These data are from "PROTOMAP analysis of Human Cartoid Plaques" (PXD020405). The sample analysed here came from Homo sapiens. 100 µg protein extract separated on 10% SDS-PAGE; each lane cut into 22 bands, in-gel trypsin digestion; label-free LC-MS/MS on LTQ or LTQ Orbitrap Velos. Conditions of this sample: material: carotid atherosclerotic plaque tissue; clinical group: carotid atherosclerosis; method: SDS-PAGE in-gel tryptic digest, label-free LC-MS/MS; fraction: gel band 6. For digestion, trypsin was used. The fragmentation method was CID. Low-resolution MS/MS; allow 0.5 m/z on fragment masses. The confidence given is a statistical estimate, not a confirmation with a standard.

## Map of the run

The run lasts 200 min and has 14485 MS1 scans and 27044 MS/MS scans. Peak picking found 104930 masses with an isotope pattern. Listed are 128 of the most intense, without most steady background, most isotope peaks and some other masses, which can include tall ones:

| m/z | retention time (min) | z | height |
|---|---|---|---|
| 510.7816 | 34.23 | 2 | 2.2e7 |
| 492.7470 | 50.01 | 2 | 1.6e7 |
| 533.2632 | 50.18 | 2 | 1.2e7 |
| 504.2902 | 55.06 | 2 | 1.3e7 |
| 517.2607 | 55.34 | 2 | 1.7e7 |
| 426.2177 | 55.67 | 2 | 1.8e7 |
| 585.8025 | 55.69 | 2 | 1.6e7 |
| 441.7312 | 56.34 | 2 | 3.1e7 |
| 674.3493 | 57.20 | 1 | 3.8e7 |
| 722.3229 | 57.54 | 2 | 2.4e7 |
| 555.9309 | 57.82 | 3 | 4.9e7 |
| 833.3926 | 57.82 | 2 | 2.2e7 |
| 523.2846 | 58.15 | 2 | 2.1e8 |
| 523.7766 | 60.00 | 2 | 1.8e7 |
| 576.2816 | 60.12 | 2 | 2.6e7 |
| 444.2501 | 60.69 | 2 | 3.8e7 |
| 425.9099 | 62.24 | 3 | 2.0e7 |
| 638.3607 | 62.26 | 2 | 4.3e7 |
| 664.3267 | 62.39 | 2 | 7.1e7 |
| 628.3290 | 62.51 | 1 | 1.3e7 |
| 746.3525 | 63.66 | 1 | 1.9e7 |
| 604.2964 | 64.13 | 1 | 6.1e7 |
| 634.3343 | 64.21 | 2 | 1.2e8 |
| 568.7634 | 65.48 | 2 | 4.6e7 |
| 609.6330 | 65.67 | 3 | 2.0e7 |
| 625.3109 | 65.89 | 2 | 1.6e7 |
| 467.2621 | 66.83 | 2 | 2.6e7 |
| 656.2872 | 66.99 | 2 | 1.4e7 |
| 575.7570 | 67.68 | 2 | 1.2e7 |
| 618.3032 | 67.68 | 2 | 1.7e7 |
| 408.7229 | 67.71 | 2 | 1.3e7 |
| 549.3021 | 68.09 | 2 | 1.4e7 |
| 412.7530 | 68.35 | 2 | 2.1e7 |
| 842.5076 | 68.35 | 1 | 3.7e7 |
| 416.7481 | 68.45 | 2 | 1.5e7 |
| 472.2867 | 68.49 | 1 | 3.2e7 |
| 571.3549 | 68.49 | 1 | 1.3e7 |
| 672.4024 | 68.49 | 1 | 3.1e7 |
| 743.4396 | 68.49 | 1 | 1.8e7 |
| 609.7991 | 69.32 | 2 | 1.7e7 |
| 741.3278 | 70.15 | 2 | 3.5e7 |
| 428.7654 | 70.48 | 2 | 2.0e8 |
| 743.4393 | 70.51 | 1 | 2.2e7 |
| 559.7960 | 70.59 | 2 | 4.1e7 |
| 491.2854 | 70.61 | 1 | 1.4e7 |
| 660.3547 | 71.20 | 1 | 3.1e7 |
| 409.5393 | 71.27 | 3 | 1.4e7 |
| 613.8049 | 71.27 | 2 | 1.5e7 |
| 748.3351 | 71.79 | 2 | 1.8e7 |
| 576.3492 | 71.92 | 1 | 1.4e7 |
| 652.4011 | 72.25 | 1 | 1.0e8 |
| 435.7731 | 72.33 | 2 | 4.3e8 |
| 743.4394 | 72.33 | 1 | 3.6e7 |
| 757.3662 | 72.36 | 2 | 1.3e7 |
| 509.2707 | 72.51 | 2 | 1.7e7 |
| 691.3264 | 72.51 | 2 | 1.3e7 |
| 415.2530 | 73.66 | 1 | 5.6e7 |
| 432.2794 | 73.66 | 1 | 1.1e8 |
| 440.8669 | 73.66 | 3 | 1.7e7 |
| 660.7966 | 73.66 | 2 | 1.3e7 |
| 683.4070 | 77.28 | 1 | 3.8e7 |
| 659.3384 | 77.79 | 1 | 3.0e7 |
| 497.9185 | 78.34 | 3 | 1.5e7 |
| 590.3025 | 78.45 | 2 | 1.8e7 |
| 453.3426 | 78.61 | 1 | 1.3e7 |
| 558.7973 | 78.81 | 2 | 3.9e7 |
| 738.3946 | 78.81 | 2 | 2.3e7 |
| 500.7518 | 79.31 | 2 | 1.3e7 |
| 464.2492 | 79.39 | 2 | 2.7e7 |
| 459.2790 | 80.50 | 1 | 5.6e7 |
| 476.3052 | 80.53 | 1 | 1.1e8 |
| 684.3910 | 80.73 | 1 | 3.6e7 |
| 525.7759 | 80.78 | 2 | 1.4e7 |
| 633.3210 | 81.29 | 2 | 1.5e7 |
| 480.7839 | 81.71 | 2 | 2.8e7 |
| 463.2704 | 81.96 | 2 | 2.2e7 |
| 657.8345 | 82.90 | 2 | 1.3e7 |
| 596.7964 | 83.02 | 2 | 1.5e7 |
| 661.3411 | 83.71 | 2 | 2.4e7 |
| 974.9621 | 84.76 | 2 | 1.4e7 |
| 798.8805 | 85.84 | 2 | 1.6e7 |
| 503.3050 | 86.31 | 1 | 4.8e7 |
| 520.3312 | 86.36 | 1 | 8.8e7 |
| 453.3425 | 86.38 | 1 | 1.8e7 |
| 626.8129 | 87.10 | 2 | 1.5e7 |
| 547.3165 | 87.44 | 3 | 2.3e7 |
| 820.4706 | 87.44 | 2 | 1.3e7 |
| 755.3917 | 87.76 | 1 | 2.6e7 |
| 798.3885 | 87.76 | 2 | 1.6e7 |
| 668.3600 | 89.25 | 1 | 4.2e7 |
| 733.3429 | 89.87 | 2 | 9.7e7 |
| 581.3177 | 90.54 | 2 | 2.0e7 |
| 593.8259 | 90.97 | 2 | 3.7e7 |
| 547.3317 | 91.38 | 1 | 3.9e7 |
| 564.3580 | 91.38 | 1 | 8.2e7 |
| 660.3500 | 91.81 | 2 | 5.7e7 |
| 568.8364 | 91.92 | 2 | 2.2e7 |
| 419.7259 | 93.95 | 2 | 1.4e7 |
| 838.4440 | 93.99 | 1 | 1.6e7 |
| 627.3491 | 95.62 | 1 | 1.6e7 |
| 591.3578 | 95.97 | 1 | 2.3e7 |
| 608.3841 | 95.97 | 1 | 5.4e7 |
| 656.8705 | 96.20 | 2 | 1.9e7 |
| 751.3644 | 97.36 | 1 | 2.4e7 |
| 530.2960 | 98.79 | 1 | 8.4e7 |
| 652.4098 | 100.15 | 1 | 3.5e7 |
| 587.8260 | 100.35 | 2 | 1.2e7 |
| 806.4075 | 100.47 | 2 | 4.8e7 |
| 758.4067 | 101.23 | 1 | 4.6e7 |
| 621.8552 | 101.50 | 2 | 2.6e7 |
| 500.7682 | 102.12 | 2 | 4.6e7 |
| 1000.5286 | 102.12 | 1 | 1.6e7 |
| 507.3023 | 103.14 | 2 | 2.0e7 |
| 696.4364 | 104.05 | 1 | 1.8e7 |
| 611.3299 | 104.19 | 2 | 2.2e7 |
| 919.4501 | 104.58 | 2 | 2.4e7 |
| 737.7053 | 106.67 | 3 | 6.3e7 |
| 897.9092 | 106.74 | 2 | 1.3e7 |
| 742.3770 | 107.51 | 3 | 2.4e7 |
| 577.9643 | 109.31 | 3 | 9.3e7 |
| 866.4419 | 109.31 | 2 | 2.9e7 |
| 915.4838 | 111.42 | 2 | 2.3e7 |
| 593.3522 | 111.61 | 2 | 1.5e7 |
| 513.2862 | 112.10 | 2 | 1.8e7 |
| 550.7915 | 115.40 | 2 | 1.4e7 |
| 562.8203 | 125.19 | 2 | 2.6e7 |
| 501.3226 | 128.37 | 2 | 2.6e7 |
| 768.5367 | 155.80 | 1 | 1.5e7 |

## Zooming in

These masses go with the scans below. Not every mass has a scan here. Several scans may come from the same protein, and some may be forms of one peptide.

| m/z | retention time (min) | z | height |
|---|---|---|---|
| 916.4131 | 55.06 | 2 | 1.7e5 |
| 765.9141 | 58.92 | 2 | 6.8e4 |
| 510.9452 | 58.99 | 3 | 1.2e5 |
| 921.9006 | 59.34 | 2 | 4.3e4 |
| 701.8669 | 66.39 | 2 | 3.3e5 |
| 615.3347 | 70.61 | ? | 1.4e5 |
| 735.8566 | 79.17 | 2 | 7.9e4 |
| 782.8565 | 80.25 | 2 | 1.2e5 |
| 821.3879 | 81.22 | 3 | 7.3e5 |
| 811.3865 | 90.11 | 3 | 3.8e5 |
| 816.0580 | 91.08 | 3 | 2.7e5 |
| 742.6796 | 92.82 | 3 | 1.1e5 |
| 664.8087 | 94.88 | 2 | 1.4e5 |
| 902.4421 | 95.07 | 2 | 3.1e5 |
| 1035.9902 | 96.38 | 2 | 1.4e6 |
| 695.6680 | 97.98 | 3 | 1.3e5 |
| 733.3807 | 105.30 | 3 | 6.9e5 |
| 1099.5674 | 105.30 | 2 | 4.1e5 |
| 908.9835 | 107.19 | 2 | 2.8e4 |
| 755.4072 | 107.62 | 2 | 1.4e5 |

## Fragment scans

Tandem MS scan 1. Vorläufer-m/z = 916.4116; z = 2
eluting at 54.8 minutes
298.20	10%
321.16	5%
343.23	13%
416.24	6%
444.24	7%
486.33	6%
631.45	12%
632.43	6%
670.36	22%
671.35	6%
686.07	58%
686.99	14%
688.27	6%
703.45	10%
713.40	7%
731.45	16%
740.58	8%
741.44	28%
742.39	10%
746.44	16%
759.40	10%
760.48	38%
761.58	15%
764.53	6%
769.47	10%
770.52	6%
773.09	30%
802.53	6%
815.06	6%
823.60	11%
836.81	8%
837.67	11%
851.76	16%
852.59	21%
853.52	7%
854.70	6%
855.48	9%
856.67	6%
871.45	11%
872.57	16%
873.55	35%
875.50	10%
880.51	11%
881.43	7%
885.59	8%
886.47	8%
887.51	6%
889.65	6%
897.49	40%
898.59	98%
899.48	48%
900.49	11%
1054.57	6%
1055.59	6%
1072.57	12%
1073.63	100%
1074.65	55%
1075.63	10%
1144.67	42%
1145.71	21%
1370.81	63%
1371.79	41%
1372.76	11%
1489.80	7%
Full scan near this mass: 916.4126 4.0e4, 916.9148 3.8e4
Top candidate: not identified

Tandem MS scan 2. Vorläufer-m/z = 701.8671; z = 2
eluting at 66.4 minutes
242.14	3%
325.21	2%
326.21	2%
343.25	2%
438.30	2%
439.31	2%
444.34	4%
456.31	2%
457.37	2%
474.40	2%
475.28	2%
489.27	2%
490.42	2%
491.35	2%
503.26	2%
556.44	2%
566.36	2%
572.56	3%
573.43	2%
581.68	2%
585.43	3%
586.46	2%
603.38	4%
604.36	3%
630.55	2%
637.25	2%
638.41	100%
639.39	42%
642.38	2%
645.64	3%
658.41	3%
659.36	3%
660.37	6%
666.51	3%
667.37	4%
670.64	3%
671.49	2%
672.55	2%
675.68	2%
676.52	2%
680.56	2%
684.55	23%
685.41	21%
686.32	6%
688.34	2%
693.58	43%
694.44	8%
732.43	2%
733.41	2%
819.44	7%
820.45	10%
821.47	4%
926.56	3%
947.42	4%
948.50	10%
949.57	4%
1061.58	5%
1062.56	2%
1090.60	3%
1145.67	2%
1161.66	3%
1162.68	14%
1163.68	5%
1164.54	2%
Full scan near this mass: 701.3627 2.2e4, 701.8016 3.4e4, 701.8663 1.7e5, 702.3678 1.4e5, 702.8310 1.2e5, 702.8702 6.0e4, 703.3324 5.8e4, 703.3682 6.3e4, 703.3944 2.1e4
Top candidate: LQTLQSENSNLR
Chance of being right: 99%
From: ARF GTPase-activating protein GIT2 (GIT2, Q14161)
Interpreted peaks: 242.14 b2 | 325.21 b3-18 | 343.25 b3 | 438.30 b4-18 | 456.31 b4 | 489.27 y4 | 566.36 b5-18 | 585.43 y5-18 | 603.38 y5 | 732.43 y6 | 819.44 y7 | 947.42 y8 | 1161.66 y10

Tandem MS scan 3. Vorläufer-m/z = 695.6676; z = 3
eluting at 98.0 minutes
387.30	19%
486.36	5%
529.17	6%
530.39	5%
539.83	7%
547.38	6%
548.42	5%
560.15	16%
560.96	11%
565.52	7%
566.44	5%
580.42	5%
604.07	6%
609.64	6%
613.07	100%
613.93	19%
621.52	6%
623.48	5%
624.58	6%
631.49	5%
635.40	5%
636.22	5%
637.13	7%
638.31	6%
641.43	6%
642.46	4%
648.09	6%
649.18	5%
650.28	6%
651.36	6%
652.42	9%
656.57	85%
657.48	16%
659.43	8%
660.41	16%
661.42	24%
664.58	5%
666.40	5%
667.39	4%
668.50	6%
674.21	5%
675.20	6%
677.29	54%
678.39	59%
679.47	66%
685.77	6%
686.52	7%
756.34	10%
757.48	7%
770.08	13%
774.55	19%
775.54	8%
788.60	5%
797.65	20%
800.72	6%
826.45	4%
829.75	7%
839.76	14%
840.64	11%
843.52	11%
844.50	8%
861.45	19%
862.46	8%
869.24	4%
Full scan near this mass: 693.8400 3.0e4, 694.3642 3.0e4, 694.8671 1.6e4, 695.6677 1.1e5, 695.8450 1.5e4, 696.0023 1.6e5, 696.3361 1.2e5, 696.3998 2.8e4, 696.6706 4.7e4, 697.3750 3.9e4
Top candidate: SEGSSVNLSPPLEQC[+57.0215]VPD[+14.0157]R
Chance of being right: 25%
Other contenders: SEGSSVNLSPPLE[+14.0157]QC[+57.0215]VPDR - 5%; none of these - 70%
From: Prothrombin (F2, P00734), if the peptide is right
Interpreted peaks, taking the likeliest candidate: 547.38 b6 | 613.07 y10(2+) | 656.57 y11(2+) | 660.41 y5 | 661.42 b7 | 770.08 y13(2+) | 774.55 b8 | 775.54 b8 13C | 788.60 y6 | 861.45 b9 | 862.46 b9 13C

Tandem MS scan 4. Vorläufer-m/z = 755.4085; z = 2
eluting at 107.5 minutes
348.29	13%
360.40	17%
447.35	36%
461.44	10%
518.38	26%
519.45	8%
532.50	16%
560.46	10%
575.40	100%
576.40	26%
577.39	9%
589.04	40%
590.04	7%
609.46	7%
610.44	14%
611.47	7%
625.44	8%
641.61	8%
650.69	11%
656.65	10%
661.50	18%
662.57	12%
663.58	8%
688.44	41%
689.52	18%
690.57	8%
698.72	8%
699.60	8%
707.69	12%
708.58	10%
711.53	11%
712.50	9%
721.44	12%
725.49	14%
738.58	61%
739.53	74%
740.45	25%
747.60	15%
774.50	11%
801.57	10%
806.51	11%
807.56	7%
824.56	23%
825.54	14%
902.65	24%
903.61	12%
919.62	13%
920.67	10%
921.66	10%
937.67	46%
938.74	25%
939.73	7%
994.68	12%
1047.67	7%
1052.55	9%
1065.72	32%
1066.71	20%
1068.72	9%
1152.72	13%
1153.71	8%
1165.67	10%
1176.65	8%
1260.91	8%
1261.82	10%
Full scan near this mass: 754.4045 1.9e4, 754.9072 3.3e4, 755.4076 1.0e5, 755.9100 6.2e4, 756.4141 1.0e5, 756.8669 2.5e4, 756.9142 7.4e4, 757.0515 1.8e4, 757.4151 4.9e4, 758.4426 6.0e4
Top candidate: unidentified

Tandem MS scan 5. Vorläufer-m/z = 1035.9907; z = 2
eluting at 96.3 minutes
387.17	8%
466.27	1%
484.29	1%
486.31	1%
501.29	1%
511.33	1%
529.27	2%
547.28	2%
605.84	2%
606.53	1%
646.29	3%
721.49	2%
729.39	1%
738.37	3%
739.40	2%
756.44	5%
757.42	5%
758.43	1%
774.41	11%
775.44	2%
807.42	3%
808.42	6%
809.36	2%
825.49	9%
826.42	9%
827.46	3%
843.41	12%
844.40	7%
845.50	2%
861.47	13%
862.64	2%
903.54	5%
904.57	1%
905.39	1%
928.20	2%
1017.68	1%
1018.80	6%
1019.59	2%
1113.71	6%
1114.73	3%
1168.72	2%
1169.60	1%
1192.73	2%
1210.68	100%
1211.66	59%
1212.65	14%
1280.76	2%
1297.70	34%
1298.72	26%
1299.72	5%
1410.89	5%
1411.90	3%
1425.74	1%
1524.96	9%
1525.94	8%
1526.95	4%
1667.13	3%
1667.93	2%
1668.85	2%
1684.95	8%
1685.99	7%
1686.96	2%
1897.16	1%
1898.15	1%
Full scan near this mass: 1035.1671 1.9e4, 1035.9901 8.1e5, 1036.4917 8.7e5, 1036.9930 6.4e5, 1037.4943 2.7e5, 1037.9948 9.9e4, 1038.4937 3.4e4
Top candidate: SEGSSVNLSPPLEQC[+57.0215]VPDR
Chance of being right: 99%
From: Prothrombin (F2, P00734)
Interpreted peaks: 387.17 y3 | 486.31 y4 | 529.27 b6-18 | 547.28 b6 | 605.84 y10(2+) | 646.29 y5 | 774.41 y6 or b8 | 843.41 b9-18 | 861.47 b9 | 862.64 b9 13C | 903.54 y7 | 904.57 y7 13C | 928.20 y17(2+) | 1113.71 y9 | 1114.73 y9 13C | 1168.72 b12 | 1169.60 b12 13C | 1210.68 y10 | 1211.66 y10 13C | 1297.70 y11 | 1298.72 y11 13C | 1410.89 y12 | 1411.90 y12 13C | 1425.74 b14 | 1524.96 y13 | 1525.94 y13 13C | 1684.95 b16 | 1685.99 b16 13C

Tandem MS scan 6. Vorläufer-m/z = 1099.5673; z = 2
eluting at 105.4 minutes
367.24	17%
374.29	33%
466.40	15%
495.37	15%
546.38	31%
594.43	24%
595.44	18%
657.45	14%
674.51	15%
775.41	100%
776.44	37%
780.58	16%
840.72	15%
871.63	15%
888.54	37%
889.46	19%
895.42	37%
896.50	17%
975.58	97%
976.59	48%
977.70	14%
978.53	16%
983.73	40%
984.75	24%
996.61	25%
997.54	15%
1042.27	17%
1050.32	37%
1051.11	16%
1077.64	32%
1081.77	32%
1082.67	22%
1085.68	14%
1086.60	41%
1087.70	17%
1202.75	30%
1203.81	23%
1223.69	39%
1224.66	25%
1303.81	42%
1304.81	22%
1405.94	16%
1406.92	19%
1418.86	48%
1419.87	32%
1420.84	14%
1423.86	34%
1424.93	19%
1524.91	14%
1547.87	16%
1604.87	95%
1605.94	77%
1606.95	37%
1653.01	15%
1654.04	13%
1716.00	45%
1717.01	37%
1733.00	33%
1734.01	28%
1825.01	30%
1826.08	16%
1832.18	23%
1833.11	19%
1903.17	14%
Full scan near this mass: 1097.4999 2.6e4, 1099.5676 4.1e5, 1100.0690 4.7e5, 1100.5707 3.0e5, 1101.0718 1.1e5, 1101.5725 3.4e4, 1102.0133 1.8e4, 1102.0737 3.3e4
Top candidate: VPVAVQGEDTVQSLTQGDGVAK
Chance of being right: 99%
From: Complement C3 (C3, P01024)
Interpreted peaks: 367.24 b4 | 374.29 y4 | 466.40 b5 | 546.38 y6 | 594.43 b6 | 657.45 y7-17 | 674.51 y7 | 775.41 y8 | 776.44 y8 13C | 780.58 b8 | 871.63 y9-17 | 888.54 y9 | 889.46 y9 13C | 895.42 b9 | 896.50 b9 13C | 975.58 y10 | 976.59 y10 13C | 978.53 b10-18 | 996.61 b10 | 997.54 b10 13C | 1050.32 y21(2+) | 1077.64 b11-18 | 1085.68 y11-18 | 1086.60 y11-17 | 1087.70 y11-17 13C | 1202.75 y12 | 1203.81 y12 13C | 1223.69 b12 | 1224.66 b12 13C | 1303.81 y13 | 1304.81 y13 13C | 1418.86 y14 | 1419.87 y14 13C | 1423.86 b14 | 1424.93 b14 13C | 1524.91 b15 | 1547.87 y15 | 1604.87 y16 | 1605.94 y16 13C | 1653.01 b16 | 1654.04 b16 13C | 1733.00 y17 | 1734.01 y17 13C | 1825.01 b18 | 1826.08 b18 13C | 1832.18 y18 | 1833.11 y18 13C | 1903.17 y19

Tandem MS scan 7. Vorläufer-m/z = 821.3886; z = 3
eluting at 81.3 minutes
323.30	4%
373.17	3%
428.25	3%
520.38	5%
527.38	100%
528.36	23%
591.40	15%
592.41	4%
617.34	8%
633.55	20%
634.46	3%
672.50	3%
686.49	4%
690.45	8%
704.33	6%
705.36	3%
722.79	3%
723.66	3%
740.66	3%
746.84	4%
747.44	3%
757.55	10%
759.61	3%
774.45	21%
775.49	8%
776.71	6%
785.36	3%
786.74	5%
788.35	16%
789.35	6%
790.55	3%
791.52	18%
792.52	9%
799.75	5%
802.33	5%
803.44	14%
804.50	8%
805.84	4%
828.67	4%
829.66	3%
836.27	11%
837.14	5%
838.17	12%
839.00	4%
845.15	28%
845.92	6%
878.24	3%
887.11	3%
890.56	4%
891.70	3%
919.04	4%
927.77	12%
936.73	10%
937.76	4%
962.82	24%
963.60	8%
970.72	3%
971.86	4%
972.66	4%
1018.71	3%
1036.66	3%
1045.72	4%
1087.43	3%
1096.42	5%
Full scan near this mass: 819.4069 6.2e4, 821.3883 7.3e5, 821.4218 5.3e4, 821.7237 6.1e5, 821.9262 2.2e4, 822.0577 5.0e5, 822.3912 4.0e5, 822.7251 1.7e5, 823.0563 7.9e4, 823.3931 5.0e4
Top candidate: R[+14.0157]QEC[+57.0215]SIPVC[+57.0215]GQDQVTVAM[+15.9949]TPR
Chance of being right: 45%
Other contenders: RQE[+14.0157]C[+57.0215]SIPVC[+57.0215]GQDQVTVAM[+15.9949]TPR - 30%; RQEC[+57.0215]SIPVC[+57.0215]GQD[+14.0157]QVTVAM[+15.9949]TPR - 15%; none of these - 10%
From: Prothrombin (F2, P00734)
Interpreted peaks, taking the likeliest candidate: 373.17 y3 | 428.25 b3 | 520.38 y4 | 591.40 y5 | 592.41 y5 13C | 672.50 y6-18 | 690.45 y6 | 774.45 y7-17 | 775.49 y7-17 13C | 788.35 b6 | 789.35 b6 13C | 791.52 y7 | 792.52 y7 13C | 836.27 b14(2+) | 838.17 y15(2+) | 887.11 b15(2+) | 890.56 y8 | 891.70 y8 13C | 927.77 b16-18(2+) | 936.73 b16(2+) | 1018.71 y9 | 1045.72 b18(2+)

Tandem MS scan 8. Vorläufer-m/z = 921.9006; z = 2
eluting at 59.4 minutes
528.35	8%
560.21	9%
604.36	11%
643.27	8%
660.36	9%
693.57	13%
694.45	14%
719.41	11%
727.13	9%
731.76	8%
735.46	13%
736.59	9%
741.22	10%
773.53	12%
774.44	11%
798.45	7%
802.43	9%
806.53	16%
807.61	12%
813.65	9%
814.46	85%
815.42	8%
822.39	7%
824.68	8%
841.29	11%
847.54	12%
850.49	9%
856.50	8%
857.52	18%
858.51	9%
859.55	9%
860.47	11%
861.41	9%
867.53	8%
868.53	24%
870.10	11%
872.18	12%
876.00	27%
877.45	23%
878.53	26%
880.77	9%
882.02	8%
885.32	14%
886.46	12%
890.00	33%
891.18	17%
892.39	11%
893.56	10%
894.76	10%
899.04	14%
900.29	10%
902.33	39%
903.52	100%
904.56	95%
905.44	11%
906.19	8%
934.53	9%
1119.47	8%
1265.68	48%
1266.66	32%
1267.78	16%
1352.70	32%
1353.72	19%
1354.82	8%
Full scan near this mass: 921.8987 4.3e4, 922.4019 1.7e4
Top candidate: SGSMQSPM[+15.9949]SSQDTSQLR
Chance of being right: 99%
From: von Willebrand factor A domain-containing protein 5A (VWA5A, O00534)
Interpreted peaks: 560.21 b6-18 | 604.36 y5 | 719.41 y6 | 806.53 y14(2+) | 822.39 b8 | 847.54 y7 | 878.53 y16(2+) | 934.53 y8 | 1265.68 y11 | 1266.66 y11 13C | 1352.70 y12 | 1353.72 y12 13C

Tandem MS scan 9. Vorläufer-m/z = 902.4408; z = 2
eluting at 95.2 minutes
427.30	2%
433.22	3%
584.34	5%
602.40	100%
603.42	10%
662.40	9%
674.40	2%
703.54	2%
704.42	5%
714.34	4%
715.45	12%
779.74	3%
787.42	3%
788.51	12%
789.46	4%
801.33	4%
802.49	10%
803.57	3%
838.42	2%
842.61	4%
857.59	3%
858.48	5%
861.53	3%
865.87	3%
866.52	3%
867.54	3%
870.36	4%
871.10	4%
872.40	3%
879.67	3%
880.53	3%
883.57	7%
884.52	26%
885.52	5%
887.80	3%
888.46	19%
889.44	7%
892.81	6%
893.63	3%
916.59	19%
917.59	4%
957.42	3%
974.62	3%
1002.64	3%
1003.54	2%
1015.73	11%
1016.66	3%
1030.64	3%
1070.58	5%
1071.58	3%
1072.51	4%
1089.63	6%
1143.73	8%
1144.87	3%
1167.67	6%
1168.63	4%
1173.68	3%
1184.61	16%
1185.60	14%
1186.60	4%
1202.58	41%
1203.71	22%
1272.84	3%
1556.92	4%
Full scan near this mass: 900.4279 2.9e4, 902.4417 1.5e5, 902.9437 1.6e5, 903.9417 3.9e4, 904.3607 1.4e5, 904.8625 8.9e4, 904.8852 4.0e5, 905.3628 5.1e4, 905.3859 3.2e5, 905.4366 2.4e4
Top candidate: DIC[+57.0215]E[+14.0157]EQVNSLPGSITK
Chance of being right: 65%
Other contenders: DIC[+57.0215]EE[+14.0157]QVNSLPGSITK - 15%; none of these - 20%
From: Complement C3 (C3, P01024)
Interpreted peaks, taking the likeliest candidate: 584.34 y6-18 | 602.40 y6 | 603.42 y6 13C | 715.45 y7 | 788.51 y14(2+) | 802.49 y8 | 803.57 y8 13C | 870.36 b7-18 | 888.46 b7 | 889.44 b7 13C | 916.59 y9 | 917.59 y9 13C | 1002.64 b8 | 1003.54 b8 13C | 1015.73 y10 | 1016.66 y10 13C | 1072.51 b9-17 | 1089.63 b9 | 1143.73 y11 | 1144.87 y11 13C | 1184.61 b10-18 | 1202.58 b10 | 1203.71 b10 13C | 1272.84 y12 | 1556.92 b14

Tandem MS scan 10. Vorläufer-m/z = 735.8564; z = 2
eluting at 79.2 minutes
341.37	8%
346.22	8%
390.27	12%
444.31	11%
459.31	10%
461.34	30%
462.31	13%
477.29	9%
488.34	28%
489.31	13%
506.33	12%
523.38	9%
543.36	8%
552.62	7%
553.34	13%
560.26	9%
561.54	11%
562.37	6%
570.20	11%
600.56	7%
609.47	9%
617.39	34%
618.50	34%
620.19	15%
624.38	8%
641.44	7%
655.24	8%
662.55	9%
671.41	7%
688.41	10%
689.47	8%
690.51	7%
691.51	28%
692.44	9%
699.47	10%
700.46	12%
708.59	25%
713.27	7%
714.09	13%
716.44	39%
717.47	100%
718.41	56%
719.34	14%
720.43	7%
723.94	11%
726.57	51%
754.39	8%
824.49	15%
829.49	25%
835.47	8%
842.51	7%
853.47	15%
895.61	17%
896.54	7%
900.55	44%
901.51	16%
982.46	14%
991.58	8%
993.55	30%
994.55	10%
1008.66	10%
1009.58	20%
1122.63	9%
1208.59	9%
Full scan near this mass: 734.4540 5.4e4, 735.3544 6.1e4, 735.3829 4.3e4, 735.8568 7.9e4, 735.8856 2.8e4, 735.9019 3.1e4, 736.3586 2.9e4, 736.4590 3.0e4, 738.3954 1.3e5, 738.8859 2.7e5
Top candidate: SFLEGTM[+15.9949]QVAQSR selected as M+1
Chance of being right: 99%
From: F-BAR and double SH3 domains protein 2 (FCHSD2, O94868)
Interpreted peaks: 390.27 y3 | 444.31 y4-17 | 459.31 b4-18 | 461.34 y4 | 462.31 y4 13C | 477.29 b4 | 506.33 a5 | 543.36 y5-17 | 560.26 y5 | 617.39 b6-18 | 671.41 y6-17 | 688.41 y6 | 726.57 p-18(2+) | 835.47 y7 | 991.58 b9-18 | 993.55 y9 | 994.55 y9 13C | 1009.58 b9 | 1122.63 y10 | 1208.59 b11

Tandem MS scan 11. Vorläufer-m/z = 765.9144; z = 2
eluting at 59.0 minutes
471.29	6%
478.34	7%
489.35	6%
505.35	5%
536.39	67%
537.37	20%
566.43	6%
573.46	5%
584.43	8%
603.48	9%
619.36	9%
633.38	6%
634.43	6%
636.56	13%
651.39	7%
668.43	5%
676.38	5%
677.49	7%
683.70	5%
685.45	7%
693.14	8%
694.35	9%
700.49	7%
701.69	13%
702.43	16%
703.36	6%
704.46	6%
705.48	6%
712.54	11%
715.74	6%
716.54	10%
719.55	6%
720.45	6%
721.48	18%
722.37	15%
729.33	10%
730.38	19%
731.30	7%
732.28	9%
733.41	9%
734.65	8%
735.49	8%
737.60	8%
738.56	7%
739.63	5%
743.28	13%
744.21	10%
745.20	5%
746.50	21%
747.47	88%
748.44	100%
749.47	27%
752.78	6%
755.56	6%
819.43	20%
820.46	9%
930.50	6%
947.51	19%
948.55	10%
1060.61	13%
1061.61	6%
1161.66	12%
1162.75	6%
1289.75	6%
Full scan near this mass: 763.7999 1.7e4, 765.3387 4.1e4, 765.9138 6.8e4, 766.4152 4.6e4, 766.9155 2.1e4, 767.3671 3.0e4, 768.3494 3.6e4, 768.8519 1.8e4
Relative to scan 2, this peptide measures about 128.09 Da heavier. The peaks in common include that scan's y4, y5, y6, y7, y8 and y10. Shifted by that mass: scan 2's b4 to 584.43 (b5 here).
Top candidate: KLQTLQSENSNLR
Chance of being right: 99%
From: ARF GTPase-activating protein GIT2 (GIT2, Q14161)
Interpreted peaks: 489.35 y4 | 566.43 b5-18 | 584.43 b5 | 603.48 y5 | 636.56 y11-18(2+) | 712.54 b6 | 732.28 y6 | 819.43 y7 | 820.46 y7 13C | 930.50 y8-17 | 947.51 y8 | 948.55 y8 13C | 1060.61 y9 | 1061.61 y9 13C | 1161.66 y10 | 1162.75 y10 13C | 1289.75 y11

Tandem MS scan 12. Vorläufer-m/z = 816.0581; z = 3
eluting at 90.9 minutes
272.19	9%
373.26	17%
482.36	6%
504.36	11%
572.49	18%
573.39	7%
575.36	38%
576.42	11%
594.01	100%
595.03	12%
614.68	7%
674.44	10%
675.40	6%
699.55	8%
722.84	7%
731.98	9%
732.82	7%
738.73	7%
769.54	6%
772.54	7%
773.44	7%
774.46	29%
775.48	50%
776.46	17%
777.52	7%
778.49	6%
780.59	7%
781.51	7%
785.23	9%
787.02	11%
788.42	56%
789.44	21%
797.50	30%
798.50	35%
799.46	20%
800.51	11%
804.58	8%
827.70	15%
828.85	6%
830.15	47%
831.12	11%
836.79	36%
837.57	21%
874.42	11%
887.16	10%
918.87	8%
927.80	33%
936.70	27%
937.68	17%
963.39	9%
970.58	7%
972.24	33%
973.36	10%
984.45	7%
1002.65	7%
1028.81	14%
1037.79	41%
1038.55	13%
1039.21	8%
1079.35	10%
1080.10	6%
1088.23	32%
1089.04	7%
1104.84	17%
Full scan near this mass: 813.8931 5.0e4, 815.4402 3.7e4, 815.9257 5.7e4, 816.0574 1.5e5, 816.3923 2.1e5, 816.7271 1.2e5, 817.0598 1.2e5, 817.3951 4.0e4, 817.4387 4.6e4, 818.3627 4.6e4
Top candidate: R[+14.0157]QEC[+57.0215]SIPVC[+57.0215]GQDQVTVAMTPR
Chance of being right: 55%
Other contenders: RQE[+14.0157]C[+57.0215]SIPVC[+57.0215]GQDQVTVAMTPR - 35%; none of these - 10%
From: Prothrombin (F2, P00734)
Interpreted peaks, taking the likeliest candidate: 272.19 y2 | 373.26 y3 | 504.36 y4 | 575.36 y5 | 576.42 y5 13C | 674.44 y6 | 731.98 y13(2+) | 772.54 y14-18(2+) | 775.48 y7 | 776.46 y7 13C | 787.02 b13(2+) | 788.42 b6 | 789.44 b6 13C | 830.15 y15(2+) | 836.79 b14(2+) | 874.42 y8 | 887.16 b15(2+) | 936.70 b16(2+) | 972.24 b17(2+) | 984.45 b8 | 1002.65 y9 | 1037.79 b18(2+) | 1088.23 b19(2+)

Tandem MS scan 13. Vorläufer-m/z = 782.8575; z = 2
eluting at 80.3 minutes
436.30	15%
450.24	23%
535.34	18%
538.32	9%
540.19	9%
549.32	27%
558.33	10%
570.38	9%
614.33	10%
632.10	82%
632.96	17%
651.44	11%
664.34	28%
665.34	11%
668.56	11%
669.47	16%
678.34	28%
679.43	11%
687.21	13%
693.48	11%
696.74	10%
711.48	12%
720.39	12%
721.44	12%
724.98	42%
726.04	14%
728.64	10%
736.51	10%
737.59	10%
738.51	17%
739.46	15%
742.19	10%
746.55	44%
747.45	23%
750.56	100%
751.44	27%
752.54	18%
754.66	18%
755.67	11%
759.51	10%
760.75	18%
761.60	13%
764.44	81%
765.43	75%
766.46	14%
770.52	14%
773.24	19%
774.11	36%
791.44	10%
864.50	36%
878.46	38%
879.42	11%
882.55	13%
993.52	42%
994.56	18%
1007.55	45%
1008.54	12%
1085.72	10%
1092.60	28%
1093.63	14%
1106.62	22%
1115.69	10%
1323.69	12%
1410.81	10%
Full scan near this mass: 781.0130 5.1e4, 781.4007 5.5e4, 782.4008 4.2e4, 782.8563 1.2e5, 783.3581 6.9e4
Top candidate: GPSGC[+57.0215]VESLEVTC[+71.0371]R
Chance of being right: 70%
Other contenders: none of these - 30%
From: Glutamine--tRNA ligase (QARS1, P47897), if the peptide is right
Interpreted peaks: 450.24 y3 | 540.19 b6-18 | 549.32 y4 | 558.33 b6 | 678.34 y5 | 679.43 y5 13C | 687.21 b7 | 774.11 p-18(2+) | 791.44 y6 | 878.46 y7 | 879.42 y7 13C | 1007.55 y8 | 1008.54 y8 13C | 1106.62 y9 | 1323.69 y11

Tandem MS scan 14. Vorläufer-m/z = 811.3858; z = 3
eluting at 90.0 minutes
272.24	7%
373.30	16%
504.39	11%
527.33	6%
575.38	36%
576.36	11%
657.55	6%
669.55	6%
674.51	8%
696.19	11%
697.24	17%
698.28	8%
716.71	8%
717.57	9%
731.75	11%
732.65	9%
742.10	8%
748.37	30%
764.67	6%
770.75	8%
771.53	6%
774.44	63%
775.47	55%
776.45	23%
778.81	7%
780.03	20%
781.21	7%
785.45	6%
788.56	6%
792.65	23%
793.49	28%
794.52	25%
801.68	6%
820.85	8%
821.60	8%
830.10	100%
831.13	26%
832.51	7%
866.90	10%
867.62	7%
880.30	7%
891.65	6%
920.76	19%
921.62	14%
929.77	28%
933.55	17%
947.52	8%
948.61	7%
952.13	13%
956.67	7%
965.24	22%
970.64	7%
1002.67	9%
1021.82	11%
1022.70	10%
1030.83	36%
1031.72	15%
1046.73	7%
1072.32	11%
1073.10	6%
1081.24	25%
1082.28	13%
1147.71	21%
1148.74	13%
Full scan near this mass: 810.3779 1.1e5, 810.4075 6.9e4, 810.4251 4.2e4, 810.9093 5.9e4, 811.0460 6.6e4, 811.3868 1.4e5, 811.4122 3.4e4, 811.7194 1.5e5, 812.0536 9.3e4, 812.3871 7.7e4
Top candidate: RQEC[+57.0215]SIPVC[+57.0215]GQDQVTVAMTPR
Chance of being right: 99%
From: Prothrombin (F2, P00734)
Interpreted peaks: 272.24 y2 | 373.30 y3 | 504.39 y4 | 575.38 y5 | 576.36 y5 13C | 674.51 y6 | 731.75 y13(2+) | 774.44 b6 | 780.03 b13(2+) | 830.10 y15(2+) | 880.30 b15(2+) | 929.77 b16(2+) | 965.24 b17(2+) | 970.64 b8 | 1002.67 y9 | 1030.83 b18(2+) | 1081.24 b19(2+)

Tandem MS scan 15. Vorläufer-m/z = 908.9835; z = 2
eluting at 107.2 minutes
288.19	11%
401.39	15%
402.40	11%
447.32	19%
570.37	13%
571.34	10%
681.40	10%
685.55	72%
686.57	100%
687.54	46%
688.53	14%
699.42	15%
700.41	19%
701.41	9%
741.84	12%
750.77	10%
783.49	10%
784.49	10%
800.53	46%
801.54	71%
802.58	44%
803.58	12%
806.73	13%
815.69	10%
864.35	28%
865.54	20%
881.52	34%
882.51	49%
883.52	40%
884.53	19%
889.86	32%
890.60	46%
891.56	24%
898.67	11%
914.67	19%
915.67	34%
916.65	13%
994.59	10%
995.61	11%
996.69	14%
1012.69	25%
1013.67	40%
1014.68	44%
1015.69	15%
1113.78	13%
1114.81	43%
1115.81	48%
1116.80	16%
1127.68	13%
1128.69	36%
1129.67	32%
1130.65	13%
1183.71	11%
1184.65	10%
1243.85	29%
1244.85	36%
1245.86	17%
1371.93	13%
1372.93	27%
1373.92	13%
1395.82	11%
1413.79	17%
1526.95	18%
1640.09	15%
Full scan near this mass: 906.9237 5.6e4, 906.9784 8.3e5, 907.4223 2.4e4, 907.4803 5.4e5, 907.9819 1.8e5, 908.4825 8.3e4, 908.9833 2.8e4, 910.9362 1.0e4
Top candidate: AELEQKIDEARENIR selected as M+3
Chance of being right: 65%
Other contenders: none of these - 35%
From: F-BAR and double SH3 domains protein 2 (FCHSD2, O94868), if the peptide is right
Interpreted peaks: 288.19 y2 | 681.40 b6-18 | 686.57 y11(2+) | 699.42 b6 | 898.67 p-18(2+) | 1115.81 y9 | 1116.80 y9 13C | 1127.68 b10 | 1243.85 y10 | 1371.93 y11 | 1395.82 b12-17 | 1526.95 b13 | 1640.09 b14

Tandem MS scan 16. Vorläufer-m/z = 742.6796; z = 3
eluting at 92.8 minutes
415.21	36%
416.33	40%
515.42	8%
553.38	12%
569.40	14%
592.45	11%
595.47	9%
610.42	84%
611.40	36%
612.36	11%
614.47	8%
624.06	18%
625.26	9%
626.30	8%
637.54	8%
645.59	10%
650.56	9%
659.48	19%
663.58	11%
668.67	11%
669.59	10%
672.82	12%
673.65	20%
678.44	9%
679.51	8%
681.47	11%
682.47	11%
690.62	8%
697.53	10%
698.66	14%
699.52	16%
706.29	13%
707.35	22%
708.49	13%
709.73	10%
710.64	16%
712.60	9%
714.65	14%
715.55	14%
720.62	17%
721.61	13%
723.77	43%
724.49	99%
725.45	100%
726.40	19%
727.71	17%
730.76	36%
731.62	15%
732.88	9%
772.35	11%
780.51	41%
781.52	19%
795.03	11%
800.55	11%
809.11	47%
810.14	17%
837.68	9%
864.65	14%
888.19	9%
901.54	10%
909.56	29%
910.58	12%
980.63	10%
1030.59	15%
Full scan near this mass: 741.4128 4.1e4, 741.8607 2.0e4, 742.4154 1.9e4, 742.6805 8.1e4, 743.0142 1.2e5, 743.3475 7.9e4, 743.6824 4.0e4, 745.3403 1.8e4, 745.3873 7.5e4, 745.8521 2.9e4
Top candidate: DKLAAC[+57.0215]LEGNC[+71.0371]AEGLGTNYR
Chance of being right: 70%
Other contenders: none of these - 30%
From: Prothrombin (F2, P00734), if the peptide is right
Interpreted peaks: 553.38 y4 | 610.42 y5 | 611.40 y5 13C | 624.06 b11(2+) | 659.48 b6 or b12(2+) | 663.58 y12(2+) | 723.77 b13(2+) | 780.51 y7 | 781.52 y7 13C | 809.11 b15(2+) | 837.68 b16(2+) | 864.65 y15(2+) | 888.19 b17(2+) | 901.54 b8 | 909.56 y8 | 910.58 y8 13C | 980.63 y9

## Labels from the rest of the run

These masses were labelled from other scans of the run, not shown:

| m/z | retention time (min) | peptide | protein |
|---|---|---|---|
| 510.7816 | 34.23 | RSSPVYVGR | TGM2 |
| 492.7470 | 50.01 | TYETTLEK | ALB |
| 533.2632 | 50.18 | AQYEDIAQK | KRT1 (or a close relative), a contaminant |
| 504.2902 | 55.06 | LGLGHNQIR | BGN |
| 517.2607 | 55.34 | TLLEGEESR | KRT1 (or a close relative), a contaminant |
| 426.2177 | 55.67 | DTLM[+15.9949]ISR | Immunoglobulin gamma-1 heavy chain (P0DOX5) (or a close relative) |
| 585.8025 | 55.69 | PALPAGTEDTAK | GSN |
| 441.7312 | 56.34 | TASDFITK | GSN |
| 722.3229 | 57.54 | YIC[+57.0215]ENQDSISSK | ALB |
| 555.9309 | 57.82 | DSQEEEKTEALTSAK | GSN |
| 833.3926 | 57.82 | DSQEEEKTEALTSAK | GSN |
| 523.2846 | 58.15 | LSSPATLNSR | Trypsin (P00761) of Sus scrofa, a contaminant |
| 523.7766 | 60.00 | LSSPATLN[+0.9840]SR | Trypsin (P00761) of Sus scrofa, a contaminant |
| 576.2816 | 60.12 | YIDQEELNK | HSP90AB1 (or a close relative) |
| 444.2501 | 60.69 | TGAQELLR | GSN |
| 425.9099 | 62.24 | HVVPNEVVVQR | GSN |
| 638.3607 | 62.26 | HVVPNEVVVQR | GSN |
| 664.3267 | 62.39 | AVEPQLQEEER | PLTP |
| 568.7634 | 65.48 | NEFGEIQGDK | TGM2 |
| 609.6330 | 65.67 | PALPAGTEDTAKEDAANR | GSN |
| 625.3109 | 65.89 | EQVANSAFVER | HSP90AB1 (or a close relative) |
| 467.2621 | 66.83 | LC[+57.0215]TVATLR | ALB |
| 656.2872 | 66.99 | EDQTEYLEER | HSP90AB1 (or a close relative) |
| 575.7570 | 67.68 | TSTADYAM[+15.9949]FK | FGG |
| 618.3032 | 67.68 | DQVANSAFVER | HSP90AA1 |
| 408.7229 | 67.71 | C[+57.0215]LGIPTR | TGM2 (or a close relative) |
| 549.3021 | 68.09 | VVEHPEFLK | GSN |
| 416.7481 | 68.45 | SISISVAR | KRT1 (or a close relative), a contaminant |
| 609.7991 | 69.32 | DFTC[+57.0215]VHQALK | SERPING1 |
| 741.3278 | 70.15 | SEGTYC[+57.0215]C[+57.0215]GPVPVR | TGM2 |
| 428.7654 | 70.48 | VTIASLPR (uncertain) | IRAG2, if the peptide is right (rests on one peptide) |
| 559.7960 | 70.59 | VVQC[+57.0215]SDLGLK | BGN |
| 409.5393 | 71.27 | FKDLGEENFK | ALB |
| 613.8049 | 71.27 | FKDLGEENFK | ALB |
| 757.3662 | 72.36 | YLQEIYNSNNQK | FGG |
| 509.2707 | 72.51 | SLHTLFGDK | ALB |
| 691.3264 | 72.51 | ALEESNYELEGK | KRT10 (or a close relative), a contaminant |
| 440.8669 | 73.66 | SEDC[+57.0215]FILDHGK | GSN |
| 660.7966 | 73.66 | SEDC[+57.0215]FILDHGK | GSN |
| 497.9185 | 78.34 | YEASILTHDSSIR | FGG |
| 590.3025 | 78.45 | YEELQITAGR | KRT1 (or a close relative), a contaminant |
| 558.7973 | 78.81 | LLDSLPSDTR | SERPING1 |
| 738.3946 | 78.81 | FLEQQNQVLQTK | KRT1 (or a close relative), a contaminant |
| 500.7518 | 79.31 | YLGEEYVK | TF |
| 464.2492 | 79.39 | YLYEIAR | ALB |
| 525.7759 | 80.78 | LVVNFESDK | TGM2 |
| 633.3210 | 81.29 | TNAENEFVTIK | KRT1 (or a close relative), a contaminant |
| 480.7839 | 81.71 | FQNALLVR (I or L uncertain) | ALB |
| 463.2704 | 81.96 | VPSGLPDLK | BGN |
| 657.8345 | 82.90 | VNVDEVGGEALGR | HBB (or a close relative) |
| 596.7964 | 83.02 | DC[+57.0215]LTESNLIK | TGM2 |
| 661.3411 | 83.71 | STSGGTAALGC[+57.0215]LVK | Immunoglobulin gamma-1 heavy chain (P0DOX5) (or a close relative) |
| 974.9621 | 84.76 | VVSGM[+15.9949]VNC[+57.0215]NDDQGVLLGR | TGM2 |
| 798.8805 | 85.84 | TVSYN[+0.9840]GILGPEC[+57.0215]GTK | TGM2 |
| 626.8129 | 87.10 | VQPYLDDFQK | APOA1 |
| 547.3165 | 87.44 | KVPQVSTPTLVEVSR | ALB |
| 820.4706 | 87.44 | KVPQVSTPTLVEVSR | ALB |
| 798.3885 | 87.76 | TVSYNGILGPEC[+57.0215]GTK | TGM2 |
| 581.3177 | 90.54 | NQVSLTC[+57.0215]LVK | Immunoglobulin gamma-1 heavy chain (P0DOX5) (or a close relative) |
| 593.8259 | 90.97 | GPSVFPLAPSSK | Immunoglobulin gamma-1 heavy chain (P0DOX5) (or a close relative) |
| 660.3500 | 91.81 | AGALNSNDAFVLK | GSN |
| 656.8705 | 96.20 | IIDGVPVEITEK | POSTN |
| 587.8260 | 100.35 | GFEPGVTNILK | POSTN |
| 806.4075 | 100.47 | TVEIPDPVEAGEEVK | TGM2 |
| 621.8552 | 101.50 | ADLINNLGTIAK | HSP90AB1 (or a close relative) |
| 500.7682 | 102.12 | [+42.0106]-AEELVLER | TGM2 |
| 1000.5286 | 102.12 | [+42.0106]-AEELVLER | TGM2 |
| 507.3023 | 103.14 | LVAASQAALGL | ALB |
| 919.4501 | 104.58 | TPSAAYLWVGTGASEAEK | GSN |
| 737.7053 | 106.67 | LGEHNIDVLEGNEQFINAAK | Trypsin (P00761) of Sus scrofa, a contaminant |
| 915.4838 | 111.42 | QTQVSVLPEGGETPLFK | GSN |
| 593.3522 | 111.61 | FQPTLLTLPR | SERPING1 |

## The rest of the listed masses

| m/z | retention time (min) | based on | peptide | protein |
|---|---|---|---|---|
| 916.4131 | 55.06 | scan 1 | unassigned | - |
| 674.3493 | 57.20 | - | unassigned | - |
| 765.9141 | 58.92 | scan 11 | KLQTLQSENSNLR | GIT2 |
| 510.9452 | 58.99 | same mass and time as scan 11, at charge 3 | KLQTLQSENSNLR | GIT2 |
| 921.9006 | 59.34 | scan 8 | SGSMQSPM[+15.9949]SSQDTSQLR | VWA5A |
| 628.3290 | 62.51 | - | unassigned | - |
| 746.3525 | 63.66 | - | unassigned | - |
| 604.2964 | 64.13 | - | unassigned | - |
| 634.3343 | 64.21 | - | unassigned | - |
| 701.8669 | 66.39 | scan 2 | LQTLQSENSNLR | GIT2 |
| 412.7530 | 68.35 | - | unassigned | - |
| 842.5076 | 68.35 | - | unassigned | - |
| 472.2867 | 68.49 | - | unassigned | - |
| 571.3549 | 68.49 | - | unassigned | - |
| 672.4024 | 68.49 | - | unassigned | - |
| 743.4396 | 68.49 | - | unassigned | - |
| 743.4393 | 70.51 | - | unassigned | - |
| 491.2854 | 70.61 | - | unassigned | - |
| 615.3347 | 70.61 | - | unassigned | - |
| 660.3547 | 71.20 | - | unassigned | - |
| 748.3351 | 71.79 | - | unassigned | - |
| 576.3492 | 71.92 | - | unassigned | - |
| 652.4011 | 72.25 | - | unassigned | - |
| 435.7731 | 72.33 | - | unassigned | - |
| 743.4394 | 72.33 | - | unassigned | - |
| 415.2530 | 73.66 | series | probably a PEG-type polymer or detergent, one of a series with steps of C2H4O | - |
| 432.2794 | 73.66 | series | probably a PEG-type polymer or detergent, one of a series with steps of C2H4O | - |
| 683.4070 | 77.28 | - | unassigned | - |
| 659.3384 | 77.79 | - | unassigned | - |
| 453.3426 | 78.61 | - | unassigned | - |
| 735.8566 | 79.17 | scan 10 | SFLEGTM[+15.9949]QVAQSR selected as M+1 | FCHSD2 |
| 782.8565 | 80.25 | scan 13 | GPSGC[+57.0215]VESLEVTC[+71.0371]R (uncertain) | QARS1, if the peptide is right |
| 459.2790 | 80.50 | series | probably a PEG-type polymer or detergent, one of a series with steps of C2H4O | - |
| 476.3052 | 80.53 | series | probably a PEG-type polymer or detergent, one of a series with steps of C2H4O | - |
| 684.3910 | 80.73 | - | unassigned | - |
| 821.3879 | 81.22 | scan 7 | R[+14.0157]QEC[+57.0215]SIPVC[+57.0215]GQDQVTVAM[+15.9949]TPR (site uncertain) | F2 |
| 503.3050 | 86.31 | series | probably a PEG-type polymer or detergent, one of a series with steps of C2H4O | - |
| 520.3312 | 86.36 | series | probably a PEG-type polymer or detergent, one of a series with steps of C2H4O | - |
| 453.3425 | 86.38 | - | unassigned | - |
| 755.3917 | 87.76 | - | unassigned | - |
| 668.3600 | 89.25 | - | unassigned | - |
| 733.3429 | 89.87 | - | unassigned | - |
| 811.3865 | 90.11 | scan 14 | RQEC[+57.0215]SIPVC[+57.0215]GQDQVTVAMTPR | F2 |
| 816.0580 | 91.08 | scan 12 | R[+14.0157]QEC[+57.0215]SIPVC[+57.0215]GQDQVTVAMTPR (site uncertain) | F2 |
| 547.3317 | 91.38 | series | probably a PEG-type polymer or detergent, one of a series with steps of C2H4O | - |
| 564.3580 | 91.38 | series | probably a PEG-type polymer or detergent, one of a series with steps of C2H4O | - |
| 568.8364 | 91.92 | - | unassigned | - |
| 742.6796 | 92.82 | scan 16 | DKLAAC[+57.0215]LEGNC[+71.0371]AEGLGTNYR (uncertain) | F2, if the peptide is right |
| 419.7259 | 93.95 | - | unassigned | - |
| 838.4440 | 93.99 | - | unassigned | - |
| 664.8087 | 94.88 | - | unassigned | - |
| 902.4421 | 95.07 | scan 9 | DIC[+57.0215]E[+14.0157]EQVNSLPGSITK (site uncertain) | C3 |
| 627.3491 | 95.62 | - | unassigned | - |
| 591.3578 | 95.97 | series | probably a PEG-type polymer or detergent, one of a series with steps of C2H4O | - |
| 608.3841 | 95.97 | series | probably a PEG-type polymer or detergent, one of a series with steps of C2H4O | - |
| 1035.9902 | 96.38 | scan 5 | SEGSSVNLSPPLEQC[+57.0215]VPDR | F2 |
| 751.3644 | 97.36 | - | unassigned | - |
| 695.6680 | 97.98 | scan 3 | SEGSSVNLSPPLEQC[+57.0215]VPD[+14.0157]R (only a guess) | F2, if the peptide is right |
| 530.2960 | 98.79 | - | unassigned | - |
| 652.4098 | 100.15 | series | probably a PEG-type polymer or detergent, one of a series with steps of C2H4O | - |
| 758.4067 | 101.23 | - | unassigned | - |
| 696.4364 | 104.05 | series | probably a PEG-type polymer or detergent, one of a series with steps of C2H4O | - |
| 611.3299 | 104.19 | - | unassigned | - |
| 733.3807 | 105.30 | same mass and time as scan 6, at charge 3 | VPVAVQGEDTVQSLTQGDGVAK | C3 |
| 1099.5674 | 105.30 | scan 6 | VPVAVQGEDTVQSLTQGDGVAK | C3 |
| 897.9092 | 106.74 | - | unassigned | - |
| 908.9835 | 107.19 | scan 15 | AELEQKIDEARENIR selected as M+3 (uncertain) | FCHSD2, if the peptide is right |
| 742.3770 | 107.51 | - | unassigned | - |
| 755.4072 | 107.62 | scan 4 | unassigned | - |
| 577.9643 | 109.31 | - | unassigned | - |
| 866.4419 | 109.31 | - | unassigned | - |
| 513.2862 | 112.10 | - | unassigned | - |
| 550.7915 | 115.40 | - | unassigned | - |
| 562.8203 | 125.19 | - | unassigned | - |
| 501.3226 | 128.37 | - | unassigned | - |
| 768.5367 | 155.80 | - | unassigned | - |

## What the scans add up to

- Scans 2 and 11: 2 peptides of ARF GTPase-activating protein GIT2 (GIT2, Q14161). These scans cover residues 464-476 of its 759 residues.
- Scans 5, 7, 12 and 14: 2 peptides of Prothrombin (F2, P00734). These scans cover residues 178-217 of its 622 residues. Scans 3 and 16 may belong here too.
- Scans 6 and 9: 2 peptides of Complement C3 (C3, P01024). These scans cover residues 387-408 and 1156-1171 of its 1663 residues.